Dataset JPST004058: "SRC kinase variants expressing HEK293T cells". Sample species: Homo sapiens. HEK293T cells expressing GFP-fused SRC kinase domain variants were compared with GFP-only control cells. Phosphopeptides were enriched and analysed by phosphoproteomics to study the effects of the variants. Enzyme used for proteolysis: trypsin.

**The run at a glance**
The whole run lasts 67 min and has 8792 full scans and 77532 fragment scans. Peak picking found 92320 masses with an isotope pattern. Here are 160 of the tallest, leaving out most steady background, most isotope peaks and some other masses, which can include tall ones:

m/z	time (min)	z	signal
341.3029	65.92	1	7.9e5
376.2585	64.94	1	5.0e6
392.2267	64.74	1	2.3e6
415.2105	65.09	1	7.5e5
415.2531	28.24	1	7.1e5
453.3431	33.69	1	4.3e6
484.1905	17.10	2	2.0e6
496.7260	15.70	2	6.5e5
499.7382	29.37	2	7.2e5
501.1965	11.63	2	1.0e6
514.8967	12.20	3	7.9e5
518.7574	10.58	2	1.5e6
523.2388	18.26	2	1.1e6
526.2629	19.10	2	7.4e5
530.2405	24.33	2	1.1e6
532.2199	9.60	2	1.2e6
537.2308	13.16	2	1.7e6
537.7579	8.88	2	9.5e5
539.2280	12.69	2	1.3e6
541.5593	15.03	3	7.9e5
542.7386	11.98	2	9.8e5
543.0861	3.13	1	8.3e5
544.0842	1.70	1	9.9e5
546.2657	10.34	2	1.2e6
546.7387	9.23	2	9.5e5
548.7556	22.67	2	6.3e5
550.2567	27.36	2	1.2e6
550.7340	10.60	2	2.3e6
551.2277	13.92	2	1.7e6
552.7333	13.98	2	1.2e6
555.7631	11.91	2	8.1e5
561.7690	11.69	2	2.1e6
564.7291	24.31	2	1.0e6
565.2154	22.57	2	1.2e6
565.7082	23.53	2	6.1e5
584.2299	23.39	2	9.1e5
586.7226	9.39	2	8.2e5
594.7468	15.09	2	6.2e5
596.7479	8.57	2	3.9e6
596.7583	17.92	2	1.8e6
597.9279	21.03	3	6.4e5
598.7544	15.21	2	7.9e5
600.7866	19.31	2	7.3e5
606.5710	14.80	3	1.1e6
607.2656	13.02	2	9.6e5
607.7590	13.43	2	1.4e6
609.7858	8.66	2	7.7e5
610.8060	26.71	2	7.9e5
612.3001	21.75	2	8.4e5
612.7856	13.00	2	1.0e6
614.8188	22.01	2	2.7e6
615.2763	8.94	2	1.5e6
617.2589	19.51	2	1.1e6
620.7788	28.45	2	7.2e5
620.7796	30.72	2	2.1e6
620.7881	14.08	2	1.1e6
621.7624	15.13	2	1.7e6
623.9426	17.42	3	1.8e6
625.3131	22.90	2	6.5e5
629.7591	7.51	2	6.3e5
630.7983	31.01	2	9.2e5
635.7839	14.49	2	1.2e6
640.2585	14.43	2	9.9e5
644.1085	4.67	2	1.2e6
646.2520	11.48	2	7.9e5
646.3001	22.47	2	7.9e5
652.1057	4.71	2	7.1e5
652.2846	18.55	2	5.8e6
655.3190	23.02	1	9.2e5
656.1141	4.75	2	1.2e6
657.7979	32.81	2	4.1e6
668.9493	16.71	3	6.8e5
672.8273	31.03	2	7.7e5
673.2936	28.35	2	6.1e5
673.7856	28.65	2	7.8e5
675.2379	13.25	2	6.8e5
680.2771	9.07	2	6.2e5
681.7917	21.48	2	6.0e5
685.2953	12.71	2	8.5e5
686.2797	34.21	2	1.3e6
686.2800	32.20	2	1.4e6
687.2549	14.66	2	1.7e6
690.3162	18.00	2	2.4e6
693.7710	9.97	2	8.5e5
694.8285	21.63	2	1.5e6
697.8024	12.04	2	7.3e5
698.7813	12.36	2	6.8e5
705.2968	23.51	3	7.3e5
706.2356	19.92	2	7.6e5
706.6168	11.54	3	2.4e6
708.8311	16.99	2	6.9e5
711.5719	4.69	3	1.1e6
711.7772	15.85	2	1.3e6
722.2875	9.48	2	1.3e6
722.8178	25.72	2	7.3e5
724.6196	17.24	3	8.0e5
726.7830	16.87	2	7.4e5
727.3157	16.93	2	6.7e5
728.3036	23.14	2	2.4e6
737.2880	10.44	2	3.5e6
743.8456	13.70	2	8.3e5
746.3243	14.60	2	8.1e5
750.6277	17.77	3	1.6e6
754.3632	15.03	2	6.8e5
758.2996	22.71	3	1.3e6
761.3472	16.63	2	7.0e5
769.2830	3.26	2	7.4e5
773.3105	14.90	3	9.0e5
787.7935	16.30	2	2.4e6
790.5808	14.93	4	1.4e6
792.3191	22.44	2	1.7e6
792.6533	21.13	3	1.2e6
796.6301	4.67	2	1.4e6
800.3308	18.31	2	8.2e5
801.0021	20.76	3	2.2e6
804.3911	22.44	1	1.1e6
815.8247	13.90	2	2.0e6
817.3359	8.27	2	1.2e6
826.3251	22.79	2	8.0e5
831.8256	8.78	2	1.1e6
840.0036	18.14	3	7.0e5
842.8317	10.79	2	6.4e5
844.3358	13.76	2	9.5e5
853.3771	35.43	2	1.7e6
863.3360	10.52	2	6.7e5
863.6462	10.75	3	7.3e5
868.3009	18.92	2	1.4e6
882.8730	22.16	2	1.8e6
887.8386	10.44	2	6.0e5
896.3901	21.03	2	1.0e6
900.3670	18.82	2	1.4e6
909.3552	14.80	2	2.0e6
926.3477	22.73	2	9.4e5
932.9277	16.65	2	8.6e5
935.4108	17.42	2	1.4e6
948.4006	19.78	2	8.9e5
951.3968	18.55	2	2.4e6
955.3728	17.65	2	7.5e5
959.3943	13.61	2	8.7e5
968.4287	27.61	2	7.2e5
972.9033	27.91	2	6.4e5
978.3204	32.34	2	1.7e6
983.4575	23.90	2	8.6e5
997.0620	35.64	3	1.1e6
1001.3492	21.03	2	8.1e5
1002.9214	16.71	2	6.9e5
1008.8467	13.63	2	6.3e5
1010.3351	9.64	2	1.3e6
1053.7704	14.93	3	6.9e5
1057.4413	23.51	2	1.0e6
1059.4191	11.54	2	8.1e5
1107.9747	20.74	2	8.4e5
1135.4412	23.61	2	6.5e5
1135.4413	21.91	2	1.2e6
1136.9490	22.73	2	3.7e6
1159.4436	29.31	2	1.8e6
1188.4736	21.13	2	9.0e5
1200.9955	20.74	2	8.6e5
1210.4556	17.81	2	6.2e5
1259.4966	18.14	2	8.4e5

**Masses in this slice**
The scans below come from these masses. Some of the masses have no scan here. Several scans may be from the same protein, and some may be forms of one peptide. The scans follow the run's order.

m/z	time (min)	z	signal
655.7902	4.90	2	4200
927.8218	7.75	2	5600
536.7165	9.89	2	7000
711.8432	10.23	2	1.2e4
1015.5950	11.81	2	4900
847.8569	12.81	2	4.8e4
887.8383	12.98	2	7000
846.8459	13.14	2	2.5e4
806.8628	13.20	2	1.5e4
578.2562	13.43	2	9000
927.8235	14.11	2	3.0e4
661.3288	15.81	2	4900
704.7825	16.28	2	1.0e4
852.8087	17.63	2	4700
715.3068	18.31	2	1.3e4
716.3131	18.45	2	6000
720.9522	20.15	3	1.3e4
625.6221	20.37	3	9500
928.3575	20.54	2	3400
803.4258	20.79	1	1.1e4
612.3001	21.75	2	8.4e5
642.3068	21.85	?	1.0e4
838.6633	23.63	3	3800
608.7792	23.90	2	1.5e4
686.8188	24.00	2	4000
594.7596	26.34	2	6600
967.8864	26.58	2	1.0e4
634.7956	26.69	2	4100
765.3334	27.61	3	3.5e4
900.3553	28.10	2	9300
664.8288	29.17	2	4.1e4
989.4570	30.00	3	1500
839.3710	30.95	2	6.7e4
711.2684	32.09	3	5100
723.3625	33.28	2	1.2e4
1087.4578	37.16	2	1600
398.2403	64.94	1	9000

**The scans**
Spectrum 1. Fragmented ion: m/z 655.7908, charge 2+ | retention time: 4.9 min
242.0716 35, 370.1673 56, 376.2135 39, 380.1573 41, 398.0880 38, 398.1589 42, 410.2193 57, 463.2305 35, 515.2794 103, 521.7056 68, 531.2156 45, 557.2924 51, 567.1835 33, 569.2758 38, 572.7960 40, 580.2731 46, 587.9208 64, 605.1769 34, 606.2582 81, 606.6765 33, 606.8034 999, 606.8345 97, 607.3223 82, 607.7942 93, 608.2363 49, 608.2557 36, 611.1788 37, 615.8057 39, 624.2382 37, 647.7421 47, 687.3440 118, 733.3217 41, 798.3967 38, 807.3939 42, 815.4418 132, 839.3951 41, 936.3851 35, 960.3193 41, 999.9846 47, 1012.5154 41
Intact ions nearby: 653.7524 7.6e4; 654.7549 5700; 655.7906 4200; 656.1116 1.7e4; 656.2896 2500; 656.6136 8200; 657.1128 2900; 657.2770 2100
Possible sequences:
  S[Phospho]DGGVKPQSNNK	fairly confident
Explained peaks: [(606.80, "prec-H3PO4 2+"), (624.24, "b6"), (687.34, "y6"), (798.40, "y7-NH3"), (815.44, "y7"), (936.39, "b9")]

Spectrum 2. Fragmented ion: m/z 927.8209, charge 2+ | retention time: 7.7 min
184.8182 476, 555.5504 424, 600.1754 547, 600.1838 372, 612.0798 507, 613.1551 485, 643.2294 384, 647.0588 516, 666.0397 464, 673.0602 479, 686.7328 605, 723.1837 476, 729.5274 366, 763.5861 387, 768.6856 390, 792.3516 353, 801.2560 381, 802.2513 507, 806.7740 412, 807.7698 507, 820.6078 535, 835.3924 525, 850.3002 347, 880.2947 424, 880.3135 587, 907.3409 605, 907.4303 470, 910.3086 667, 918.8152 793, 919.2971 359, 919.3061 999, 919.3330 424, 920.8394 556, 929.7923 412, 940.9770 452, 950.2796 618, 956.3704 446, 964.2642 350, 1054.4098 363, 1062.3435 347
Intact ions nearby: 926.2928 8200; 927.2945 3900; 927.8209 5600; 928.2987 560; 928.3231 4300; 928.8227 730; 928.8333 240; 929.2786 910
Possible sequences:
  NQGGY[Phospho]GGSSSSSSY[Phospho]GSGR	tentative
  NQGGY[Phospho]GGSSSSSSYGS[Phospho]GR	doubtful
  NQGGY[Phospho]GGSSSSSS[Phospho]YGSGR	doubtful
The site of the modification is ambiguous.
Explained peaks (top candidate): [(600.18, "b5"), (801.26, "b8"), (806.77, "y16 2+"), (880.31, "y8"), (918.82, "prec-H2O 2+"), (919.31, "prec-NH3 2+"), (1062.34, "b11")]

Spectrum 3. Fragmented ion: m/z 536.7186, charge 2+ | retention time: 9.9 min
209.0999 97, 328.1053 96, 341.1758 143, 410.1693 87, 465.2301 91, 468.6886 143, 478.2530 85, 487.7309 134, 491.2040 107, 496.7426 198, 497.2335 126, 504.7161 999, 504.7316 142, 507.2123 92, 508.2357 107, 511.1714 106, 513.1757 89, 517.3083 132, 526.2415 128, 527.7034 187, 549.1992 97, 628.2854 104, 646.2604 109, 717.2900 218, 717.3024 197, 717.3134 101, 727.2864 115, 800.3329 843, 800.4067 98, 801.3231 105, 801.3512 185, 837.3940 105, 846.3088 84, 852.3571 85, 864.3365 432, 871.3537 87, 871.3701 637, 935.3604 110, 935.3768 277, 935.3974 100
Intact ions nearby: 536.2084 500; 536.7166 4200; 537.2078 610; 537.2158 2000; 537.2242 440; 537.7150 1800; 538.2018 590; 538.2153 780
Possible sequences:
  HAM[Oxidation]AVY[Phospho]ER	confident
Explained peaks: [(209.10, "b2"), (487.73, "prec-H3PO4 2+"), (508.24, "b5-H2O"), (526.24, "b5"), (527.70, "prec-H2O 2+"), (646.26, "y4"), (717.30, "y5"), (800.33, "y6-CH4SO"), (846.31, "y6-H2O"), (864.34, "y6"), (871.37, "y7-CH4SO"), (935.38, "y7")]

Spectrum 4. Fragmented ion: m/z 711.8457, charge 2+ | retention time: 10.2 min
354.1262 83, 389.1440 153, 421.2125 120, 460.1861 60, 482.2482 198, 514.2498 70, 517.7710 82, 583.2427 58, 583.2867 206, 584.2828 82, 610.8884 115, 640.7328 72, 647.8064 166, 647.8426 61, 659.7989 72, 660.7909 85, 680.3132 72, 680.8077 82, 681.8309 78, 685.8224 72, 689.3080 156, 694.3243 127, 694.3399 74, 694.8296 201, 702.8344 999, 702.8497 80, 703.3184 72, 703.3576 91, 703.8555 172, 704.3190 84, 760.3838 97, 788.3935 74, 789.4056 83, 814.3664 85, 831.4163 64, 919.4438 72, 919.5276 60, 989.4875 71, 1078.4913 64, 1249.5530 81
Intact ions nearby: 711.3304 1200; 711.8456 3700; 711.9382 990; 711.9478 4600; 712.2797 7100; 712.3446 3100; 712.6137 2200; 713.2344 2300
Possible sequences:
  QEMASASSSQR[Dimethyl]GR	doubtful
Explained peaks: [(389.14, "b3"), (460.19, "b4"), (482.25, "y9 2+"), (517.77, "y10 2+"), (583.29, "y11 2+"), (647.81, "y12 2+"), (702.83, "prec-H2O 2+"), (703.32, "prec-NH3 2+"), (788.39, "y7-NH3")]

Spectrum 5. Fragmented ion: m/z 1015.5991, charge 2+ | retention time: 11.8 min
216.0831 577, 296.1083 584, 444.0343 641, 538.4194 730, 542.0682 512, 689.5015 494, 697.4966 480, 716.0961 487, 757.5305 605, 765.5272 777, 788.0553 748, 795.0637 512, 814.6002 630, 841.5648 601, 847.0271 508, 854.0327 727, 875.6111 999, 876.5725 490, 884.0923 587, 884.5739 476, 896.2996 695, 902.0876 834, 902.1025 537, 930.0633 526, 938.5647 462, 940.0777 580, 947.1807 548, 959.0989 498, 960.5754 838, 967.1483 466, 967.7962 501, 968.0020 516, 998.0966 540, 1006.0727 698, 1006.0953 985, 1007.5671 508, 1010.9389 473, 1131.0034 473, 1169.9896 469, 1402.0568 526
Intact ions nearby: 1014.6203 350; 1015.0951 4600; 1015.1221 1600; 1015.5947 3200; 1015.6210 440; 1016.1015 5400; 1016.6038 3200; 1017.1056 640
Possible sequences: unassigned

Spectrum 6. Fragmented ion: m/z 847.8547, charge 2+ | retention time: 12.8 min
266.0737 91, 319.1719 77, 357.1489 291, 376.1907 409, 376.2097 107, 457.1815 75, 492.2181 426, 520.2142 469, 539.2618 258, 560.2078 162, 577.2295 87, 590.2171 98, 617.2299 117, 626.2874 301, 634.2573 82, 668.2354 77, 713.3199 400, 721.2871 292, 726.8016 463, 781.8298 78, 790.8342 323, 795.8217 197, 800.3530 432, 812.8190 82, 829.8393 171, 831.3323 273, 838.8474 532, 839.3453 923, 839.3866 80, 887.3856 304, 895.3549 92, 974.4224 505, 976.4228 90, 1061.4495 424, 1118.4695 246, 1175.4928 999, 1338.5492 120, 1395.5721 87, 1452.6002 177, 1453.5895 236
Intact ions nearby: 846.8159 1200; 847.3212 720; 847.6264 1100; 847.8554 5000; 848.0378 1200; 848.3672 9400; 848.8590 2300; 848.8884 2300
Possible sequences:
  NQGGYGGSSSSSSYGSGR	confident
Explained peaks: [(319.17, "y3"), (357.15, "b4"), (376.19, "y4"), (492.22, "a5"), (520.21, "b5"), (539.26, "y5"), (560.21, "b6-NH3"), (577.23, "b6"), (617.23, "b7-NH3"), (626.29, "y6"), (634.26, "b7"), (713.32, "y7"), (721.29, "b8"), (726.80, "y16 2+"), (781.83, "y17-H2O 2+"), (790.83, "y17 2+"), (800.35, "y8"), (838.85, "prec-H2O 2+"), (839.35, "prec-NH3 2+"), (887.39, "y9"), (895.35, "b10"), (974.42, "y10"), (1061.45, "y11"), (1118.47, "y12"), (1175.49, "y13"), (1338.55, "y14"), (1395.57, "y15"), (1452.60, "y16")]

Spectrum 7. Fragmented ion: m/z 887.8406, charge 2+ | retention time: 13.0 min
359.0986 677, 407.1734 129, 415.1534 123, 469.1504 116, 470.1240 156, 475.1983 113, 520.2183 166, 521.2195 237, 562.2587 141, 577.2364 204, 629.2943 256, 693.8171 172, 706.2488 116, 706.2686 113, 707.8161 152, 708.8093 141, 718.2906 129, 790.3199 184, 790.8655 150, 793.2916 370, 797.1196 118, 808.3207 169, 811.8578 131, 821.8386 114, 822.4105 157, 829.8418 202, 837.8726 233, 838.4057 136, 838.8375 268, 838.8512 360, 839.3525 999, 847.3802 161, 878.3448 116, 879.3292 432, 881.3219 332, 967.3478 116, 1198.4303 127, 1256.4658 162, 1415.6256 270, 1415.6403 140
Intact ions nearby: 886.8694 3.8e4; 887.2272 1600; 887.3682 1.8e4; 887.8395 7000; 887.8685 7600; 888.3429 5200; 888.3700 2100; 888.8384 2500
Compared with scan 6, this peptide measures about 79.97 Da heavier. Recurring here: scan 6's b5 and b6. Shifted by that mass: scan 6's y6 to 706.25, y7 to 793.29, y9 to 967.35, y12 to 1198.43.
Possible sequences:
  NQGGYGGSSSSSSY[Phospho]GSGR	tentative
  NQGGYGGSSSSSSYGS[Phospho]GR	doubtful
  NQGGYGGSSSSSS[Phospho]YGSGR	doubtful
The site of the modification is ambiguous.
Explained peaks (top candidate): [(520.22, "b5"), (577.24, "b6"), (706.25, "y6"), (790.32, "b9-H2O"), (793.29, "y7"), (808.32, "b9"), (838.85, "prec-H3PO4 2+"), (878.34, "b10-NH3"), (879.33, "prec-NH3 2+"), (967.35, "y9"), (1198.43, "y12")]

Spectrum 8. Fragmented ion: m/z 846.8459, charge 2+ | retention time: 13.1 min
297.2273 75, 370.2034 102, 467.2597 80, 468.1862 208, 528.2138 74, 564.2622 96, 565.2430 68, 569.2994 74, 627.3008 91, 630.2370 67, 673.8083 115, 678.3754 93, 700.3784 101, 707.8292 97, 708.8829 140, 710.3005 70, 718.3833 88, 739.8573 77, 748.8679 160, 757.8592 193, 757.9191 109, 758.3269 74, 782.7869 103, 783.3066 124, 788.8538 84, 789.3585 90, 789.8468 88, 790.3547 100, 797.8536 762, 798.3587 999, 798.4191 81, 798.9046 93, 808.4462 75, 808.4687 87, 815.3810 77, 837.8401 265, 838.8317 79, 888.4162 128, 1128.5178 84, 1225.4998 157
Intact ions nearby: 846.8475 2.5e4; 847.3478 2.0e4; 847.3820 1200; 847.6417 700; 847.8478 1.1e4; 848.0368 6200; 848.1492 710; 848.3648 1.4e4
Possible sequences:
  KGTT[Phospho]PPRS[Phospho]PEAS[Phospho]PK	doubtful
Explained peaks: [(370.20, "b4-H3PO4"), (467.26, "b5-H3PO4"), (468.19, "b4"), (564.26, "y10-H3PO4 2+"), (565.24, "b5"), (782.79, "y13 2+"), (797.85, "prec-H3PO4 2+"), (798.36, "prec-H3PO4 2+ 13C"), (837.84, "prec-H2O 2+"), (1225.50, "y10")]

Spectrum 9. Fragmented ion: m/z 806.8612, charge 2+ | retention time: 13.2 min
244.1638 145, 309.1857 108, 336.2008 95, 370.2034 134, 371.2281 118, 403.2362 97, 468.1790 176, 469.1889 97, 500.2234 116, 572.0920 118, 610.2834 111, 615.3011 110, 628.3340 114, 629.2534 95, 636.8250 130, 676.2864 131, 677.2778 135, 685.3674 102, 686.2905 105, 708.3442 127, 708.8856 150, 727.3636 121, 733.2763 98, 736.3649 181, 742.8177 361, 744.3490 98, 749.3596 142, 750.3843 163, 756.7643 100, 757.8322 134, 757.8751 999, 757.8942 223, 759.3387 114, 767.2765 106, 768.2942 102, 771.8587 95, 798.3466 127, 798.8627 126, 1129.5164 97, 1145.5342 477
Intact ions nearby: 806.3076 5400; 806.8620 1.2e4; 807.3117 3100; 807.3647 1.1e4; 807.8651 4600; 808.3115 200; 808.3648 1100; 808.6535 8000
Possible sequences:
  KGTT[Phospho]PPRS[Phospho]PEASPK	leaning
  KGTT[Phospho]PPRSPEAS[Phospho]PK	doubtful
  KGT[Phospho]TPPRS[Phospho]PEASPK	doubtful
The site of the modification is ambiguous.
Explained peaks (top candidate): [(244.16, "y2"), (370.20, "b4-H3PO4"), (468.18, "b4"), (628.33, "y6"), (676.29, "b12-H2O 2+"), (742.82, "y13 2+"), (757.88, "prec-H3PO4 2+"), (798.35, "prec-NH3 2+"), (1145.53, "y10")]

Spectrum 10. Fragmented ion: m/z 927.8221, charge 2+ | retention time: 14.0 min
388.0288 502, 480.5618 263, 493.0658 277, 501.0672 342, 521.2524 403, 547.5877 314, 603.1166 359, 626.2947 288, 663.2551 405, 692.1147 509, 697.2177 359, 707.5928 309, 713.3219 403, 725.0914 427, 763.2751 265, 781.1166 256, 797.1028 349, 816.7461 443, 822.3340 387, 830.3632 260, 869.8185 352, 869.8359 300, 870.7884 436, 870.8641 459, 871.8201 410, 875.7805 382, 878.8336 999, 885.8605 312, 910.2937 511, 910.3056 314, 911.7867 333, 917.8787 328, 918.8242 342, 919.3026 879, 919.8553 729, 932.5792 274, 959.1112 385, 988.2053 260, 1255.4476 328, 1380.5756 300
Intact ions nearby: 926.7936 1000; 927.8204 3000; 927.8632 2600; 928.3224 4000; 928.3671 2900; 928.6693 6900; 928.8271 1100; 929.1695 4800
Possible sequences:
  NQGGY[Phospho]GGSSSS[Phospho]SSYGSGR	doubtful
  NQGGY[Phospho]GGSSS[Phospho]SSSYGSGR	doubtful
  NQGGY[Phospho]GGSS[Phospho]SSSSYGSGR	doubtful
  NQGGYGGS[Phospho]SSS[Phospho]SSYGSGR	doubtful
The site of the modification is ambiguous.
Explained peaks (top candidate): [(521.25, "y5-H2O"), (626.29, "y6"), (713.32, "y7"), (870.79, "y17 2+"), (878.83, "prec-H3PO4 2+"), (918.82, "prec-H2O 2+"), (919.30, "prec-NH3 2+"), (1255.45, "y13")]

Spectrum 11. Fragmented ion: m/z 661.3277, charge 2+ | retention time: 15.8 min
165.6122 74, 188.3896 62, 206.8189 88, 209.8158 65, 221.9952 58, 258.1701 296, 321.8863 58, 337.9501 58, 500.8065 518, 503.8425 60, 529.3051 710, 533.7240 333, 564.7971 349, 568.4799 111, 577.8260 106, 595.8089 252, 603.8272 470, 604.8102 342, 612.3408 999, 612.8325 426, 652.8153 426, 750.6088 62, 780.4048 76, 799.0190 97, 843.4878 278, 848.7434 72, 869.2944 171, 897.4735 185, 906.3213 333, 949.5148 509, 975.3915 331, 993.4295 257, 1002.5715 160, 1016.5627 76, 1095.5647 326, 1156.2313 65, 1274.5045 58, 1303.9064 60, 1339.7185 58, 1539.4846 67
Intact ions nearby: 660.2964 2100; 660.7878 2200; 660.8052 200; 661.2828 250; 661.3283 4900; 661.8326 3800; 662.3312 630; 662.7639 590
Possible sequences:
  LS[Phospho]AEKTKAEHK	doubtful
  LSAEKT[Phospho]KAEHK	doubtful
The site of the modification is ambiguous.
Explained peaks (top candidate): [(612.34, "y5"), (652.82, "prec-NH3 2+")]

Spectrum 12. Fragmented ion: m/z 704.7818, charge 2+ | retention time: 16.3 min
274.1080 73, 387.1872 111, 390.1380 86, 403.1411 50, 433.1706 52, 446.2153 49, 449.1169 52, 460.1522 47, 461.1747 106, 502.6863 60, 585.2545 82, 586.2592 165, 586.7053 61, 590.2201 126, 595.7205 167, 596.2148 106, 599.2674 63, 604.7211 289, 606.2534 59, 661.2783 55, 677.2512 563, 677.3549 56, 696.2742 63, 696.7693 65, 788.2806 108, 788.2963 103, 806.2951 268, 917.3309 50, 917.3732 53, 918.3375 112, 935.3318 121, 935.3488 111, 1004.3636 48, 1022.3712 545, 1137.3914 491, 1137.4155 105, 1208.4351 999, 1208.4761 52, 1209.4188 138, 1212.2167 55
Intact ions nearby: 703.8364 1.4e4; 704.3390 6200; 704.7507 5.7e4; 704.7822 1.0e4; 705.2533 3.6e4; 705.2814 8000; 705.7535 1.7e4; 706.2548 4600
Possible sequences:
  SIADSEESEAY[Phospho]K	confident
Explained peaks: [(387.19, "b4"), (390.14, "y2"), (461.17, "y3"), (502.69, "y8-H2O 2+"), (585.25, "b6-H2O"), (590.22, "y4"), (595.72, "y10-H2O 2+"), (596.21, "y10-NH3 2+"), (604.72, "y10 2+"), (677.25, "y5"), (696.27, "prec-NH3 2+"), (696.77, "prec-NH3 2+ 13C"), (788.28, "y6-H2O"), (806.30, "y6"), (917.33, "y7-H2O"), (935.33, "y7"), (1004.36, "y8-H2O"), (1022.37, "y8"), (1137.39, "y9"), (1208.44, "y10")]

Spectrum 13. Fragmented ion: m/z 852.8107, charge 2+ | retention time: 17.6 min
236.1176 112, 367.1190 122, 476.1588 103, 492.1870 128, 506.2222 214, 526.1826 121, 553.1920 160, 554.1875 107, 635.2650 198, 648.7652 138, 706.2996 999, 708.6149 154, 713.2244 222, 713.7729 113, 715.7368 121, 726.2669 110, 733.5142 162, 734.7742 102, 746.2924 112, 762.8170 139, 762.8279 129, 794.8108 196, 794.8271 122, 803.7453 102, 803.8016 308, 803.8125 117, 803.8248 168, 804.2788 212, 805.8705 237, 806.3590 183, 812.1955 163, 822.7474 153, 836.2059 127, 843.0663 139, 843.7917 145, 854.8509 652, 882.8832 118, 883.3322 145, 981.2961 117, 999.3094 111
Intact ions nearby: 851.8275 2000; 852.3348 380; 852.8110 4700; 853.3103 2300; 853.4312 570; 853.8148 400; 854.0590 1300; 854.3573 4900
Possible sequences:
  EGES[Phospho]GEC[Carbamidomethyl]AVAESEDR	tentative
Explained peaks: [(506.22, "y4"), (635.27, "y5"), (706.30, "y6"), (803.81, "prec-H3PO4 2+"), (843.79, "prec-H2O 2+"), (981.30, "b9-H2O"), (999.31, "b9")]

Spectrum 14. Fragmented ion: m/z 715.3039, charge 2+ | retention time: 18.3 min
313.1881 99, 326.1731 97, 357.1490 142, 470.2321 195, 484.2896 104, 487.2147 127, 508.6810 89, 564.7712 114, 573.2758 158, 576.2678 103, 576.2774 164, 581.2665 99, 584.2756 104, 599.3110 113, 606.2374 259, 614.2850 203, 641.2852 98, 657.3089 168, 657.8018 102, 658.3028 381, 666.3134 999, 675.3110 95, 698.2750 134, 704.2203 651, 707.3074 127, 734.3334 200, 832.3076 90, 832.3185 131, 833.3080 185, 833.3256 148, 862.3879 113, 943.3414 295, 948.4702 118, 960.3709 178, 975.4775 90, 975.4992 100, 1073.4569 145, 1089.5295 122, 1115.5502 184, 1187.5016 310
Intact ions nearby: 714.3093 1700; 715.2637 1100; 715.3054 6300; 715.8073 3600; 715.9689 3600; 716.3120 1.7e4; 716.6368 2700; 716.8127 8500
Possible sequences:
  NQNIQKPEYS[Phospho]E	confident
Explained peaks: [(357.15, "b3"), (470.23, "b4"), (484.29, "int NIQK"), (581.27, "b5-NH3"), (606.24, "y5-H3PO4"), (666.31, "prec-H3PO4 2+"), (704.22, "y5"), (734.33, "y6-H3PO4"), (832.31, "y6"), (862.39, "y7-H3PO4"), (943.34, "y7-NH3"), (960.37, "y7"), (975.48, "y8-H3PO4"), (1073.46, "y8"), (1089.53, "y9-H3PO4"), (1115.55, "b9"), (1187.50, "y9")]

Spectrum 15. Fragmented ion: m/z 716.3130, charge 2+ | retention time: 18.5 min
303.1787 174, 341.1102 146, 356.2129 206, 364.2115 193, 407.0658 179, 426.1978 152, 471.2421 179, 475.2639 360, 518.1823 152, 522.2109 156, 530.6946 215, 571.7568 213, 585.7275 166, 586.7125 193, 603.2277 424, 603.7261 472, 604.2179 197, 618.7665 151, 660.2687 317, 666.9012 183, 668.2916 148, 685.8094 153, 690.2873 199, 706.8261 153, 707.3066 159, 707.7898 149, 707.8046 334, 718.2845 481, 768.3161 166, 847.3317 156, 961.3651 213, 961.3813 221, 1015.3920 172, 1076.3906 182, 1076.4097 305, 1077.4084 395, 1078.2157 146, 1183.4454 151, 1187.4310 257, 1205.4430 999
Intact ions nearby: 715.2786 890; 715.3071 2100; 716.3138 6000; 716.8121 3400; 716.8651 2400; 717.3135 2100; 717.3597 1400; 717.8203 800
Possible sequences:
  LIEDNEY[Phospho]TARQ	confident
Explained peaks: [(303.18, "y2"), (356.21, "b3"), (471.24, "b4"), (475.26, "y4"), (603.23, "y9 2+"), (603.73, "y9 2+ 13C"), (707.31, "prec-H2O 2+"), (707.80, "prec-NH3 2+"), (718.28, "y5"), (847.33, "y6"), (961.38, "y7"), (1076.41, "y8"), (1077.41, "y8 13C"), (1187.43, "y9-H2O"), (1205.44, "y9")]

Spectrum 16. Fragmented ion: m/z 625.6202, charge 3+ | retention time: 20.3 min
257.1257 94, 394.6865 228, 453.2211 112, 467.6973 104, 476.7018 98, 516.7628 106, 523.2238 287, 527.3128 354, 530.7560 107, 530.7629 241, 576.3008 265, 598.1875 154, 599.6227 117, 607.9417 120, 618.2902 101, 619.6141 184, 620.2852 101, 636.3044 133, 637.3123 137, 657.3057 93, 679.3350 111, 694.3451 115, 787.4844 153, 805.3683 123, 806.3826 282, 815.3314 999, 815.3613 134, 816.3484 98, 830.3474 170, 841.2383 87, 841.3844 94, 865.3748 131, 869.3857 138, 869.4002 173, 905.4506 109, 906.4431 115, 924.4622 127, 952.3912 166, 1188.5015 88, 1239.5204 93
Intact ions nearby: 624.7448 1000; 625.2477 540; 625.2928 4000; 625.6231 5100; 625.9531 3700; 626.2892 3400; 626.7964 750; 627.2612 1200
Possible sequences:
  HGAGAEISTVHPEQY[Phospho]AK	fairly confident
Explained peaks: [(257.13, "int GAGA"), (453.22, "b10-H2O 2+"), (467.70, "y7-H2O 2+"), (476.70, "y7 2+"), (523.22, "b6"), (530.76, "b11 2+"), (598.19, "int PEQY[Phospho]"), (618.29, "b7-H2O"), (619.61, "prec-H2O 3+"), (620.29, "y10 2+"), (636.30, "b7"), (805.37, "y14 2+"), (806.38, "b9-H2O"), (815.33, "y6"), (869.40, "y16 2+"), (905.45, "b10-H2O"), (952.39, "y7"), (1239.52, "y10")]

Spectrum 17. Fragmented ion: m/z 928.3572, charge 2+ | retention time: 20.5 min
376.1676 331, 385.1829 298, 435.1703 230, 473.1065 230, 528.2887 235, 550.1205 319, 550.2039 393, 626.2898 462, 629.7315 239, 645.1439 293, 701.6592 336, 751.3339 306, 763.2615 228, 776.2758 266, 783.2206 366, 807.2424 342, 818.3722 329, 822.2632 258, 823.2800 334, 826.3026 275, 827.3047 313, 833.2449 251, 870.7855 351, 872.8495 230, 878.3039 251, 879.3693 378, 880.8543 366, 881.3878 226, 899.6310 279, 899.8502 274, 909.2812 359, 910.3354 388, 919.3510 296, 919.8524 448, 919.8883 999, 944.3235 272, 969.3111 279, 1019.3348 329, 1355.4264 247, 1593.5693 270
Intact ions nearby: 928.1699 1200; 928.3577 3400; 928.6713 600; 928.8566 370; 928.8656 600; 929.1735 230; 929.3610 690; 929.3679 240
Possible sequences:
  GFGNDGGY[Phospho]GGGGPGYSGGSR	doubtful
  GFGNDGGYGGGGPGYS[Phospho]GGSR	doubtful
  GFGNDGGYGGGGPGYSGGS[Phospho]R	doubtful
The site of the modification is ambiguous.
Explained peaks (top candidate): [(376.17, "b4"), (473.11, "int DGGY[Phospho]"), (626.29, "y6"), (826.30, "y18 2+"), (879.37, "prec-H3PO4 2+"), (899.85, "y19 2+"), (919.35, "prec-H2O 2+"), (919.85, "prec-NH3 2+"), (1019.33, "b11")]

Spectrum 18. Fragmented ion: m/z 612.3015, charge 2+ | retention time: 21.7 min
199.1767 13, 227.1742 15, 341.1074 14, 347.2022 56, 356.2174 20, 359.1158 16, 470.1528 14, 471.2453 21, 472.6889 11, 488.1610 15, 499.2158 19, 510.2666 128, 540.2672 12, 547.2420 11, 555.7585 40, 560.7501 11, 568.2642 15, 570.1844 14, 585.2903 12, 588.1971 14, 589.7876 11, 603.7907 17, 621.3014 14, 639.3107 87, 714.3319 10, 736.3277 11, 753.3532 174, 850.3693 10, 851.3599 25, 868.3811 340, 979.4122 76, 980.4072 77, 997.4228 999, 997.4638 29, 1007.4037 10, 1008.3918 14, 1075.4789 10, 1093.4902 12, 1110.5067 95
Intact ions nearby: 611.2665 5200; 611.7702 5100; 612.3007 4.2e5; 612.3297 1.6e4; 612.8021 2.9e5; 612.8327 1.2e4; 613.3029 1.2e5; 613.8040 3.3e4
Compared with scan 15, the neutral mass is about 208.02 Da lighter. The peaks in common include scan 15's b3 and b4. Moved by the same mass: scan 15's y5 to 510.27 (y4 here), y6 to 639.31 (y5 here), y7 to 753.35 (y6 here), y8 to 868.38 (y7 here), y9 to 997.42 (y8 here).
Possible sequences:
  LIEDNEYTAR	confident
Explained peaks: [(227.17, "b2"), (347.20, "y3"), (356.22, "b3"), (471.25, "b4"), (488.16, "int EDNE"), (499.22, "y8 2+"), (510.27, "y4"), (547.24, "y9-NH3 2+"), (555.76, "y9 2+"), (568.26, "b5-NH3"), (585.29, "b5"), (603.79, "prec-NH3 2+"), (621.30, "y5-H2O"), (639.31, "y5"), (714.33, "b6"), (736.33, "y6-NH3"), (753.35, "y6"), (850.37, "y7-H2O"), (851.36, "y7-NH3"), (868.38, "y7"), (979.41, "y8-H2O"), (980.41, "y8-H2O 13C"), (997.42, "y8"), (1093.49, "y9-NH3"), (1110.51, "y9")]

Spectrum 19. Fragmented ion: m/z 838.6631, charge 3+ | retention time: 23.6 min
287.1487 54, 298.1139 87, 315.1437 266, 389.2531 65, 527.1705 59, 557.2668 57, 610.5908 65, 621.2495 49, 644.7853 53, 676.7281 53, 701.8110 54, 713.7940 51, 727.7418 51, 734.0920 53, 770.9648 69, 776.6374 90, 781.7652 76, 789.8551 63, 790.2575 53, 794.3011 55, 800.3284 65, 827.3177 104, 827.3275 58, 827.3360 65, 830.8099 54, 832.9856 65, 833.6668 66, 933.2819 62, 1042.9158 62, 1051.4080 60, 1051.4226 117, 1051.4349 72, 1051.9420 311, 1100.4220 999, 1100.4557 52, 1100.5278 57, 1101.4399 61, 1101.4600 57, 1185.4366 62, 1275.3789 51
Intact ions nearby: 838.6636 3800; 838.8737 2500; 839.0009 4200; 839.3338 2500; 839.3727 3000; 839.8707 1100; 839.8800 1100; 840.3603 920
Possible sequences:
  WQPDTEEEY[Phospho]EDSS[Phospho]GNVVNKK	doubtful
  WQPDTEEEY[Phospho]EDS[Phospho]SGNVVNKK	doubtful
  WQPDTEEEYEDS[Phospho]S[Phospho]GNVVNKK	doubtful
The site of the modification is ambiguous.
Explained peaks (top candidate): [(287.15, "a2"), (298.11, "b2-NH3"), (315.14, "b2"), (389.25, "y3"), (776.64, "y19 3+"), (832.99, "prec-NH3 3+"), (1051.43, "y18-H3PO4 2+"), (1100.42, "y18 2+")]

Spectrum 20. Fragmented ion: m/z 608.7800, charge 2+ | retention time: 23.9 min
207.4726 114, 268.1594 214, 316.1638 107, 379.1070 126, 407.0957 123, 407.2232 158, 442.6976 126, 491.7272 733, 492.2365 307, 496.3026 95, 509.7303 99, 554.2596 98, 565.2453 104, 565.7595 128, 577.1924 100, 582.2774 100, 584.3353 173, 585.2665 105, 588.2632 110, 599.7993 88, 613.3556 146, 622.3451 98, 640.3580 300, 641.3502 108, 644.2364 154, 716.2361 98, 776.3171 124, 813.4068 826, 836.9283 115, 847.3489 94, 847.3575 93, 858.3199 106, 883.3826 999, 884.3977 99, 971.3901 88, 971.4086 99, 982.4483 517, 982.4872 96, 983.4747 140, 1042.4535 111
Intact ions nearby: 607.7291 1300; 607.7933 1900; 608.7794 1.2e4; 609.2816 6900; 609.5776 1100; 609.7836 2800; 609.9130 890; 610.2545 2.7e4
Possible sequences:
  SFVY[Phospho]GSHLAR	confident
Explained peaks: [(316.16, "b3-H2O"), (491.73, "y8 2+"), (496.30, "y4"), (622.35, "y6-H2O"), (640.36, "y6"), (858.32, "b7"), (883.38, "y7"), (971.41, "b8"), (982.45, "y8"), (1042.45, "b9")]

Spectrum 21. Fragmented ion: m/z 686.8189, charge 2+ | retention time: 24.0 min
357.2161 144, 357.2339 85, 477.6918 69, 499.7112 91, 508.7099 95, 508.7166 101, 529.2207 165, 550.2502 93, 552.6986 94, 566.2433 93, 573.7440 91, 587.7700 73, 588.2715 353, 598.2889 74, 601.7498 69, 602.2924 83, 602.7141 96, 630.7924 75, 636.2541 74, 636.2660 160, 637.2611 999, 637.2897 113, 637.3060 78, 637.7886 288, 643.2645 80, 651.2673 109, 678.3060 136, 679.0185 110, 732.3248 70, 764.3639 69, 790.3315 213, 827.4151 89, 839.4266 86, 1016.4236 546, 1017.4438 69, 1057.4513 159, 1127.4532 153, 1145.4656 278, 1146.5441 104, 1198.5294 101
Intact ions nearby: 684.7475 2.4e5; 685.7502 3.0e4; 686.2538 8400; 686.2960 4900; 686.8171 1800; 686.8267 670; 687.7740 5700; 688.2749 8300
Possible sequences:
  VKEPEPQY[Phospho]FR	confident
Explained peaks: [(357.22, "b3"), (499.71, "y7-H2O 2+"), (508.72, "y7 2+"), (637.29, "y9 2+"), (678.31, "prec-NH3 2+"), (790.33, "y5"), (1016.42, "y7"), (1127.45, "y8-H2O"), (1145.47, "y8"), (1198.53, "b9")]

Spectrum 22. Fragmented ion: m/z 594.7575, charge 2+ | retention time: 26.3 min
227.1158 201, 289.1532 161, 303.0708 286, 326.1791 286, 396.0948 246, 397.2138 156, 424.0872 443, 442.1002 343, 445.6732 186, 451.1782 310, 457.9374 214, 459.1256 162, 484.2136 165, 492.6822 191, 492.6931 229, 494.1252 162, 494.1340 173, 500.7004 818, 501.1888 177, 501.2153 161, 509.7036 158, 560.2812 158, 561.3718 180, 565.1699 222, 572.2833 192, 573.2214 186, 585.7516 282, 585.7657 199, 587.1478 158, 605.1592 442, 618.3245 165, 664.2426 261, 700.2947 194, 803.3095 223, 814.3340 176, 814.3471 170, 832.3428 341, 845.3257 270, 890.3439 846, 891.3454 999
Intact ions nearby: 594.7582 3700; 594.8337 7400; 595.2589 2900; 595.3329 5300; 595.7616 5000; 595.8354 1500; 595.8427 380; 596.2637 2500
Possible sequences:
  GLQSY[Phospho]YAVAH	fairly confident
  GLQS[Phospho]YYAVAH	doubtful
The site of the modification is ambiguous.
Explained peaks (top candidate): [(227.12, "y2"), (326.18, "y3"), (397.21, "y4"), (445.67, "y7 2+"), (459.13, "int QSY[Phospho]"), (494.13, "int SY[Phospho]Y"), (500.70, "y8-H2O 2+"), (501.19, "y8-NH3 2+"), (509.70, "y8 2+"), (560.28, "y5"), (565.17, "int SY[Phospho]YA"), (585.75, "prec-H2O 2+"), (803.31, "y6"), (845.33, "b7-H2O"), (890.34, "y7")]

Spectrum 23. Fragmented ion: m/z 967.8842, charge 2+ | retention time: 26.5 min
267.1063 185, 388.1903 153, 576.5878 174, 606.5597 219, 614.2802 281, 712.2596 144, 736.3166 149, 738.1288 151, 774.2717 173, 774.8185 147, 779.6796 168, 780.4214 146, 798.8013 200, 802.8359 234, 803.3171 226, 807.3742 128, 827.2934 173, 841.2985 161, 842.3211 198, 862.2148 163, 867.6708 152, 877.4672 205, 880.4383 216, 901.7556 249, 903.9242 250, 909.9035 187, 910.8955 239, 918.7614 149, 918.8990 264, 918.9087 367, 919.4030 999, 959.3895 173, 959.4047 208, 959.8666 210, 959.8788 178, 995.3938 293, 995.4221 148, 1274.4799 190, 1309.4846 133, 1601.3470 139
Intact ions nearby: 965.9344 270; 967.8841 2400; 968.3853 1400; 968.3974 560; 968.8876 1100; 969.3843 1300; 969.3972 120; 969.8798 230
Possible sequences:
  AGSISS[Phospho]EEVDGSQGNMMR	doubtful
  AGSIS[Phospho]SEEVDGSQGNMMR	doubtful
  AGS[Phospho]ISSEEVDGSQGNMMR	doubtful
The site of the modification is ambiguous.
Explained peaks (top candidate): [(614.28, "b7-H3PO4"), (712.26, "b7"), (736.32, "y6"), (841.30, "b8"), (918.90, "prec-H3PO4 2+"), (959.39, "prec-NH3 2+"), (995.39, "y9"), (1309.48, "b13-H2O")]

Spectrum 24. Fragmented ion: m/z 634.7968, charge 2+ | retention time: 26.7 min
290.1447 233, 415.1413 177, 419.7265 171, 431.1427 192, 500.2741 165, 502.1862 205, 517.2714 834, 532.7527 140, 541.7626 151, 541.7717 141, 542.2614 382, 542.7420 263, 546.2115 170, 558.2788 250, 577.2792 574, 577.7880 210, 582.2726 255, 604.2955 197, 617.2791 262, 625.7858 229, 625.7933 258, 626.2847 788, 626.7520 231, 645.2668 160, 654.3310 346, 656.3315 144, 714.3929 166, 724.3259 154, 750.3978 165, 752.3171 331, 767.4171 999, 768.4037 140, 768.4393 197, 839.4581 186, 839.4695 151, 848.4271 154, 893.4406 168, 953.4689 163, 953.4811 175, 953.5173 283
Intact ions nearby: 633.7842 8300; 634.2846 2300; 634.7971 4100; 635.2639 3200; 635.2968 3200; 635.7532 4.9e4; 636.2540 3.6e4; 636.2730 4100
Possible sequences:
  DAEDALHNLDR	confident
Explained peaks: [(290.14, "y2"), (419.73, "y7 2+"), (431.14, "b4"), (502.19, "b5"), (517.27, "y4"), (532.75, "y9-H2O 2+"), (541.76, "y9 2+"), (577.28, "y10 2+"), (625.79, "prec-H2O 2+"), (626.28, "prec-NH3 2+"), (654.33, "y5"), (724.33, "a7"), (750.40, "y6-NH3"), (752.32, "b7"), (767.42, "y6"), (953.48, "y8")]

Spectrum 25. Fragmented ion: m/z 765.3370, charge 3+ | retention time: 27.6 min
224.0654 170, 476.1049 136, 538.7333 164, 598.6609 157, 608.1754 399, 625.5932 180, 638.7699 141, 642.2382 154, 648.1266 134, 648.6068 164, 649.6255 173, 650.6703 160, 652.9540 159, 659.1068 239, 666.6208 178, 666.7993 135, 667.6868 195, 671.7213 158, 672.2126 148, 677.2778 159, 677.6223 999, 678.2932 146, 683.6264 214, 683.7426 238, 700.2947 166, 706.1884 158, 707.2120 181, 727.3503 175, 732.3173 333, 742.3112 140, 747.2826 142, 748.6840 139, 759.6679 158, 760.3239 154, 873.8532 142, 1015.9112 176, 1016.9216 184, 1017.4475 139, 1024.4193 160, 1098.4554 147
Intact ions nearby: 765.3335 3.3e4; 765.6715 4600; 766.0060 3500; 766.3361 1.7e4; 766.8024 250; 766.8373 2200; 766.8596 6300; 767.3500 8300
Possible sequences:
  VFQGTDEQLNDLY[Phospho]HNHQR	tentative
Explained peaks: [(638.77, "y9 2+"), (732.32, "y17 3+"), (759.67, "prec-NH3 3+"), (760.32, "b7-NH3"), (1015.91, "y16-NH3 2+"), (1024.42, "y16 2+")]

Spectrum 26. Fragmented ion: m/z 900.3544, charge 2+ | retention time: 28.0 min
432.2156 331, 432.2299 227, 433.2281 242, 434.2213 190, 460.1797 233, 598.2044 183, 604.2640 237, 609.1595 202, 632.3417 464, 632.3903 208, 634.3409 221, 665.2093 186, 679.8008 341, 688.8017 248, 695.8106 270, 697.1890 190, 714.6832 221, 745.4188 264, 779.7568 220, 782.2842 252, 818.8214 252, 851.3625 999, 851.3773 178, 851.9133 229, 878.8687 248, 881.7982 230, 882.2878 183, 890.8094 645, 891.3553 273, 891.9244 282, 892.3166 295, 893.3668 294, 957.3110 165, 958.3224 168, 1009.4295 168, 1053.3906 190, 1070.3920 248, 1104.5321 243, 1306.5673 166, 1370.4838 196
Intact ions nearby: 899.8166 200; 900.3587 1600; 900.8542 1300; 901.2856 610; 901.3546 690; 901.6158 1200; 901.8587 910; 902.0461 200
Possible sequences:
  YYS[Phospho]DSDDELTVEQR	leaning
  YYSDS[Phospho]DDELTVEQR	doubtful
  YY[Phospho]SDSDDELTVEQR	doubtful
The site of the modification is ambiguous.
Explained peaks (top candidate): [(432.22, "y3"), (598.20, "b5-H3PO4"), (609.16, "b4"), (632.34, "y5"), (745.42, "y6"), (818.82, "y13 2+"), (851.36, "prec-H3PO4 2+"), (891.36, "prec-H2O 2+"), (957.31, "b8-H3PO4"), (958.32, "b8-H3PO4 13C"), (1070.39, "b9-H3PO4"), (1104.53, "y9"), (1306.57, "y11")]

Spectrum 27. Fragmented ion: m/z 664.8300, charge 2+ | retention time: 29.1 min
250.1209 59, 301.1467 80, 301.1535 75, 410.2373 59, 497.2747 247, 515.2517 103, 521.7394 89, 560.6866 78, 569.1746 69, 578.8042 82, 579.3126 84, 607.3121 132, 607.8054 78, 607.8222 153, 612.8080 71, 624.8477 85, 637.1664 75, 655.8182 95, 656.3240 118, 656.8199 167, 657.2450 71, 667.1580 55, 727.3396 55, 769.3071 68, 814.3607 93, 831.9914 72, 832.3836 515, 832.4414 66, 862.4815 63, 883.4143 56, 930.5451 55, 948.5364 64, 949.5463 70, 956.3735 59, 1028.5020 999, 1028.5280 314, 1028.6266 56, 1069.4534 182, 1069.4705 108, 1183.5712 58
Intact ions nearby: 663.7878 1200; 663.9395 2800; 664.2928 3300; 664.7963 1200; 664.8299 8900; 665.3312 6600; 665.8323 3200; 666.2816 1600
Possible sequences:
  DGKPVSEY[Phospho]IIK	confident
Explained peaks: [(301.15, "b3"), (497.27, "b5"), (578.80, "y9 2+"), (607.31, "y10 2+"), (655.82, "prec-H2O 2+"), (656.32, "prec-NH3 2+"), (656.82, "prec-NH3 2+ 13C"), (727.34, "y5-H2O"), (814.36, "y6-H2O"), (832.38, "y6"), (956.37, "b8"), (1028.50, "y8"), (1069.45, "b9")]

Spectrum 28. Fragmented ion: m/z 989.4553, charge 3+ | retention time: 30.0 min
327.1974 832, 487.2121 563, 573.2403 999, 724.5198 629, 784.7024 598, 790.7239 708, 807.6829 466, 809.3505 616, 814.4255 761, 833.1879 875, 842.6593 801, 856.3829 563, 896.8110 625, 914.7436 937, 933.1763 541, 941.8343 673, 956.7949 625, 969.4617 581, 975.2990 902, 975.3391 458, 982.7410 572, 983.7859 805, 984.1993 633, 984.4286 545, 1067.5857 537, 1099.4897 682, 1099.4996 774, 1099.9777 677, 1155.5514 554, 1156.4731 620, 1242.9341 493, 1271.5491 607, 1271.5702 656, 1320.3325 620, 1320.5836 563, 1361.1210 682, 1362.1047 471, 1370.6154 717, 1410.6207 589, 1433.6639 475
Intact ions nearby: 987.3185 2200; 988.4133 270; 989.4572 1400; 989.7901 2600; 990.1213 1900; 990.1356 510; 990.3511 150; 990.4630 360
Possible sequences:
  NIVVDDITEQKPEPQDDGKS[Phospho]TESDVK	doubtful
  NIVVDDITEQKPEPQDDGKSTES[Phospho]DVK	doubtful
  NIVVDDITEQKPEPQDDGKST[Phospho]ESDVK	doubtful
The site of the modification is ambiguous.
Explained peaks (top candidate): [(327.20, "b3"), (487.21, "y8 2+"), (573.24, "y10 2+"), (956.79, "prec-H3PO4 3+"), (983.79, "prec-NH3 3+"), (984.43, "y17 2+"), (1099.49, "y19 2+"), (1271.57, "y23-H3PO4 2+"), (1320.58, "y23 2+"), (1361.12, "y24-H2O 2+"), (1410.62, "b25 2+")]

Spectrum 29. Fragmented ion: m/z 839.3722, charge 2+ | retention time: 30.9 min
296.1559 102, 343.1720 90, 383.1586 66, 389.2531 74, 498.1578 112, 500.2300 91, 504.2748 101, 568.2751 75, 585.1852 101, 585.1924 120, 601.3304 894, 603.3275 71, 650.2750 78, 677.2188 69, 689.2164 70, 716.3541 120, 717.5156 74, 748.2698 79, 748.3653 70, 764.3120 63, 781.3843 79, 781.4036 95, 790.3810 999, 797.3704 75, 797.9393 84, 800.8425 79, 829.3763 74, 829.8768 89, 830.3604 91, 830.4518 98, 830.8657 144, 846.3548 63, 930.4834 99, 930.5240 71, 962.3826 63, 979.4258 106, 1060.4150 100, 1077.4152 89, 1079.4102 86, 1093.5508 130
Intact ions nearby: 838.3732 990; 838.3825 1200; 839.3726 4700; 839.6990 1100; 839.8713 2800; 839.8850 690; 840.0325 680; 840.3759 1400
Possible sequences:
  SKS[Phospho]DSYTLDPDTLR	tentative
  SKSDS[Phospho]YTLDPDTLR	doubtful
  S[Phospho]KSDSYTLDPDTLR	doubtful
The site of the modification is ambiguous.
Explained peaks (top candidate): [(389.25, "y3"), (498.16, "b4"), (504.27, "y4"), (585.19, "b5"), (601.33, "y5"), (650.28, "b6-H3PO4"), (716.35, "y6"), (790.38, "prec-H3PO4 2+"), (830.36, "prec-H2O 2+"), (830.87, "prec-NH3 2+"), (930.48, "y8"), (962.38, "b8"), (979.43, "b9-H3PO4"), (1077.42, "b9"), (1093.55, "y9")]

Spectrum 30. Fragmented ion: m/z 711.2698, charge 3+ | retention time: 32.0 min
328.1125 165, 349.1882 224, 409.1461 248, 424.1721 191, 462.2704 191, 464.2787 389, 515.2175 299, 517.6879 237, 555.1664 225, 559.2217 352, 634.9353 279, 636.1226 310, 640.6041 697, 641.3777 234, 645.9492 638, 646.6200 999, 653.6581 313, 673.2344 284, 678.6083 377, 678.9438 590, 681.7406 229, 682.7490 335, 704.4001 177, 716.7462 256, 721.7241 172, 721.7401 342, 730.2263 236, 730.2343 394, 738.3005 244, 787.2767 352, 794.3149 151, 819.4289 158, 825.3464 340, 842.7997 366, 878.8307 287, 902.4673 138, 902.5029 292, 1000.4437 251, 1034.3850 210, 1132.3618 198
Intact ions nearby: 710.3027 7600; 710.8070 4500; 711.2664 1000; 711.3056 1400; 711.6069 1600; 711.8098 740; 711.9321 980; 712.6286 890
Possible sequences:
  NDREYDS[Phospho]GDT[Phospho]DEIIAMK	leaning
  NDREY[Phospho]DSGDT[Phospho]DEIIAMK	doubtful
The site of the modification is ambiguous.
Explained peaks (top candidate): [(349.19, "y3"), (462.27, "y4"), (515.22, "b4"), (517.69, "b9-H3PO4 2+"), (678.61, "prec-H3PO4 3+"), (678.94, "prec-H3PO4 3+ 13C"), (704.40, "y6"), (730.23, "b12-H3PO4 2+"), (819.43, "y7"), (878.83, "b15-H3PO4 2+"), (902.47, "y8-H3PO4"), (1000.44, "y8"), (1034.39, "b9-H3PO4"), (1132.36, "b9")]

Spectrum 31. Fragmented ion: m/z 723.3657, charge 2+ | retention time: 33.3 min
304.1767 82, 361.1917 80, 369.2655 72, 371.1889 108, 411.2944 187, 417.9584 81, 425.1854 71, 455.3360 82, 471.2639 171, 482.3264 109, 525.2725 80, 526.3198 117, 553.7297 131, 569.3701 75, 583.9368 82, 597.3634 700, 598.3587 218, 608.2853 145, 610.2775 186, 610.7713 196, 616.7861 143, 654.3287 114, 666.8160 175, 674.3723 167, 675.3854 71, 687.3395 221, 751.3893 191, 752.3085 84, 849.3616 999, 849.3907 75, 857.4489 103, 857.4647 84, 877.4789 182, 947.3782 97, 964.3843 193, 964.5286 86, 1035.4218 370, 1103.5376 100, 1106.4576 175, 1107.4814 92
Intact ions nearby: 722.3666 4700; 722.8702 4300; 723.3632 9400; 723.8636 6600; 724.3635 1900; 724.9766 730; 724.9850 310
Possible sequences:
  LLLAADPGGS[Phospho]PAQR	confident
Explained peaks: [(371.19, "int LAAD"), (411.29, "b4"), (425.19, "y8 2+"), (471.26, "y4"), (482.33, "b5"), (553.73, "y11 2+"), (597.36, "b6"), (610.28, "y12 2+"), (654.33, "y7-H3PO4"), (666.82, "y13 2+"), (674.37, "prec-H3PO4 2+"), (751.39, "y8-H3PO4"), (752.31, "y7"), (849.36, "y8"), (877.48, "b10-H3PO4"), (947.38, "y9-NH3"), (964.38, "y9"), (1035.42, "y10"), (1106.46, "y11")]

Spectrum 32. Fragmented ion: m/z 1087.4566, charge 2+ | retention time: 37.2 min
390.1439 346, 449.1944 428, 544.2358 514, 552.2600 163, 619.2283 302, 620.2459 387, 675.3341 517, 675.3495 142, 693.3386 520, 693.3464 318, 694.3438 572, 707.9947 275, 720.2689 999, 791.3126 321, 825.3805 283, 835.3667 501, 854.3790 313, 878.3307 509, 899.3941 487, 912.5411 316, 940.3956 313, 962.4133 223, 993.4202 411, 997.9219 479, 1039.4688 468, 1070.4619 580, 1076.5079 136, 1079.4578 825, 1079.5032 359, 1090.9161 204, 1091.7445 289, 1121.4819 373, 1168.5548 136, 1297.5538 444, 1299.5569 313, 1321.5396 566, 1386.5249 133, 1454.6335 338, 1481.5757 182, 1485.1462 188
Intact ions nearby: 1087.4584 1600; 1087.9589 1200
Possible sequences:
  YSESLLC[Carbamidomethyl]SNLESATY[Phospho]SNR	confident
Explained peaks: [(619.23, "y4"), (675.33, "b6-H2O"), (693.35, "b6"), (720.27, "y5"), (791.31, "y6"), (835.37, "b7-H2O"), (854.38, "y14 2+"), (878.33, "y7"), (940.40, "b8"), (962.41, "y16 2+"), (1321.54, "y11"), (1454.63, "b13"), (1481.58, "y12")]

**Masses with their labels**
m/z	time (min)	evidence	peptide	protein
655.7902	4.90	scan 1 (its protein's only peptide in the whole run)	S[Phospho]DGGVKPQSNNK	CAMK2G (rests on one peptide)
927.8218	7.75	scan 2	NQGGY[Phospho]GGSSSSSSY[Phospho]GSGR (only a guess)	HNRNPA1 (or a close relative), if the peptide is right
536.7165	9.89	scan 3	HAM[Oxidation]AVY[Phospho]ER	XAB2
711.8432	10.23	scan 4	QEMASASSSQR[Dimethyl]GR (only a guess)	HNRNPA1 (or a close relative), if the peptide is right
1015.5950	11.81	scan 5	unknown	-
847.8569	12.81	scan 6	NQGGYGGSSSSSSYGSGR	HNRNPA1 (or a close relative)
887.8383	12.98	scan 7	NQGGYGGSSSSSSY[Phospho]GSGR (site uncertain)	HNRNPA1 (or a close relative)
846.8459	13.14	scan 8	KGTT[Phospho]PPRS[Phospho]PEAS[Phospho]PK (only a guess)	JPH1, if the peptide is right
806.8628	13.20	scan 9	KGTT[Phospho]PPRS[Phospho]PEASPK (site uncertain)	JPH1
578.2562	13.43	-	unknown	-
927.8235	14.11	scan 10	NQGGY[Phospho]GGSSSS[Phospho]SSYGSGR (only a guess)	HNRNPA1 (or a close relative), if the peptide is right
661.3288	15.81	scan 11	LS[Phospho]AEKTKAEHK (only a guess)	BOD1L1, if the peptide is right
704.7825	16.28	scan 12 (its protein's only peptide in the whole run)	SIADSEESEAY[Phospho]K	RTF2 (rests on one peptide)
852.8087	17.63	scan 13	EGES[Phospho]GEC[Carbamidomethyl]AVAESEDR (uncertain)	BOD1L1, if the peptide is right
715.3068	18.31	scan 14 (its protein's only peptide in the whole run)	NQNIQKPEYS[Phospho]E	MGME1 (rests on one peptide)
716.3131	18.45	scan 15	LIEDNEY[Phospho]TARQ	YES1 (or a close relative)
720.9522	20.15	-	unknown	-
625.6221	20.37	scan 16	HGAGAEISTVHPEQY[Phospho]AK	PIP4K2C
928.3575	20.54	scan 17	GFGNDGGY[Phospho]GGGGPGYSGGSR (only a guess)	HNRNPA1, if the peptide is right
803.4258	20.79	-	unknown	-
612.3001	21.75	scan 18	LIEDNEYTAR	YES1 (or a close relative)
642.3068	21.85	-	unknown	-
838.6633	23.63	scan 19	WQPDTEEEY[Phospho]EDSS[Phospho]GNVVNKK (only a guess)	SF3A3, if the peptide is right
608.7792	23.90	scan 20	SFVY[Phospho]GSHLAR	ZNF316
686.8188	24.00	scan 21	VKEPEPQY[Phospho]FR	KMT2D
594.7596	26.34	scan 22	GLQSY[Phospho]YAVAH (site uncertain)	SMARCA4
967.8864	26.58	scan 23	AGSISS[Phospho]EEVDGSQGNMMR (only a guess)	BOD1L1, if the peptide is right
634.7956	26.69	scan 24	DAEDALHNLDR	SRSF10
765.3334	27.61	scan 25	VFQGTDEQLNDLY[Phospho]HNHQR (uncertain)	RAD50, if the peptide is right
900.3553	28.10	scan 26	YYS[Phospho]DSDDELTVEQR (site uncertain)	BOD1L1
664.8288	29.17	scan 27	DGKPVSEY[Phospho]IIK	BOD1L1
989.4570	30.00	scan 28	NIVVDDITEQKPEPQDDGKS[Phospho]TESDVK (only a guess)	LAS1L, if the peptide is right
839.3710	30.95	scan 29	SKS[Phospho]DSYTLDPDTLR (site uncertain)	MYCBP2
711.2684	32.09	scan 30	NDREYDS[Phospho]GDT[Phospho]DEIIAMK (site uncertain)	NOL8
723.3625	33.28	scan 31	LLLAADPGGS[Phospho]PAQR	ATAT1
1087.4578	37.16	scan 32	YSESLLC[Carbamidomethyl]SNLESATY[Phospho]SNR	TOMM34
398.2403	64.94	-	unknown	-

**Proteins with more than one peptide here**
- Scans 15 and 18: 2 peptides of Tyrosine-protein kinase Yes (YES1, P07947). These scans cover residues 420-430 of its 543 residues. Each could also come from a close relative.
- Scans 26 and 27: 2 peptides of Biorientation of chromosomes in cell division protein 1-like 1 (BOD1L1, Q8NFC6). These scans cover residues 480-493 and 805-815 of its 3051 residues. Scans 11, 13 and 23 may belong here too.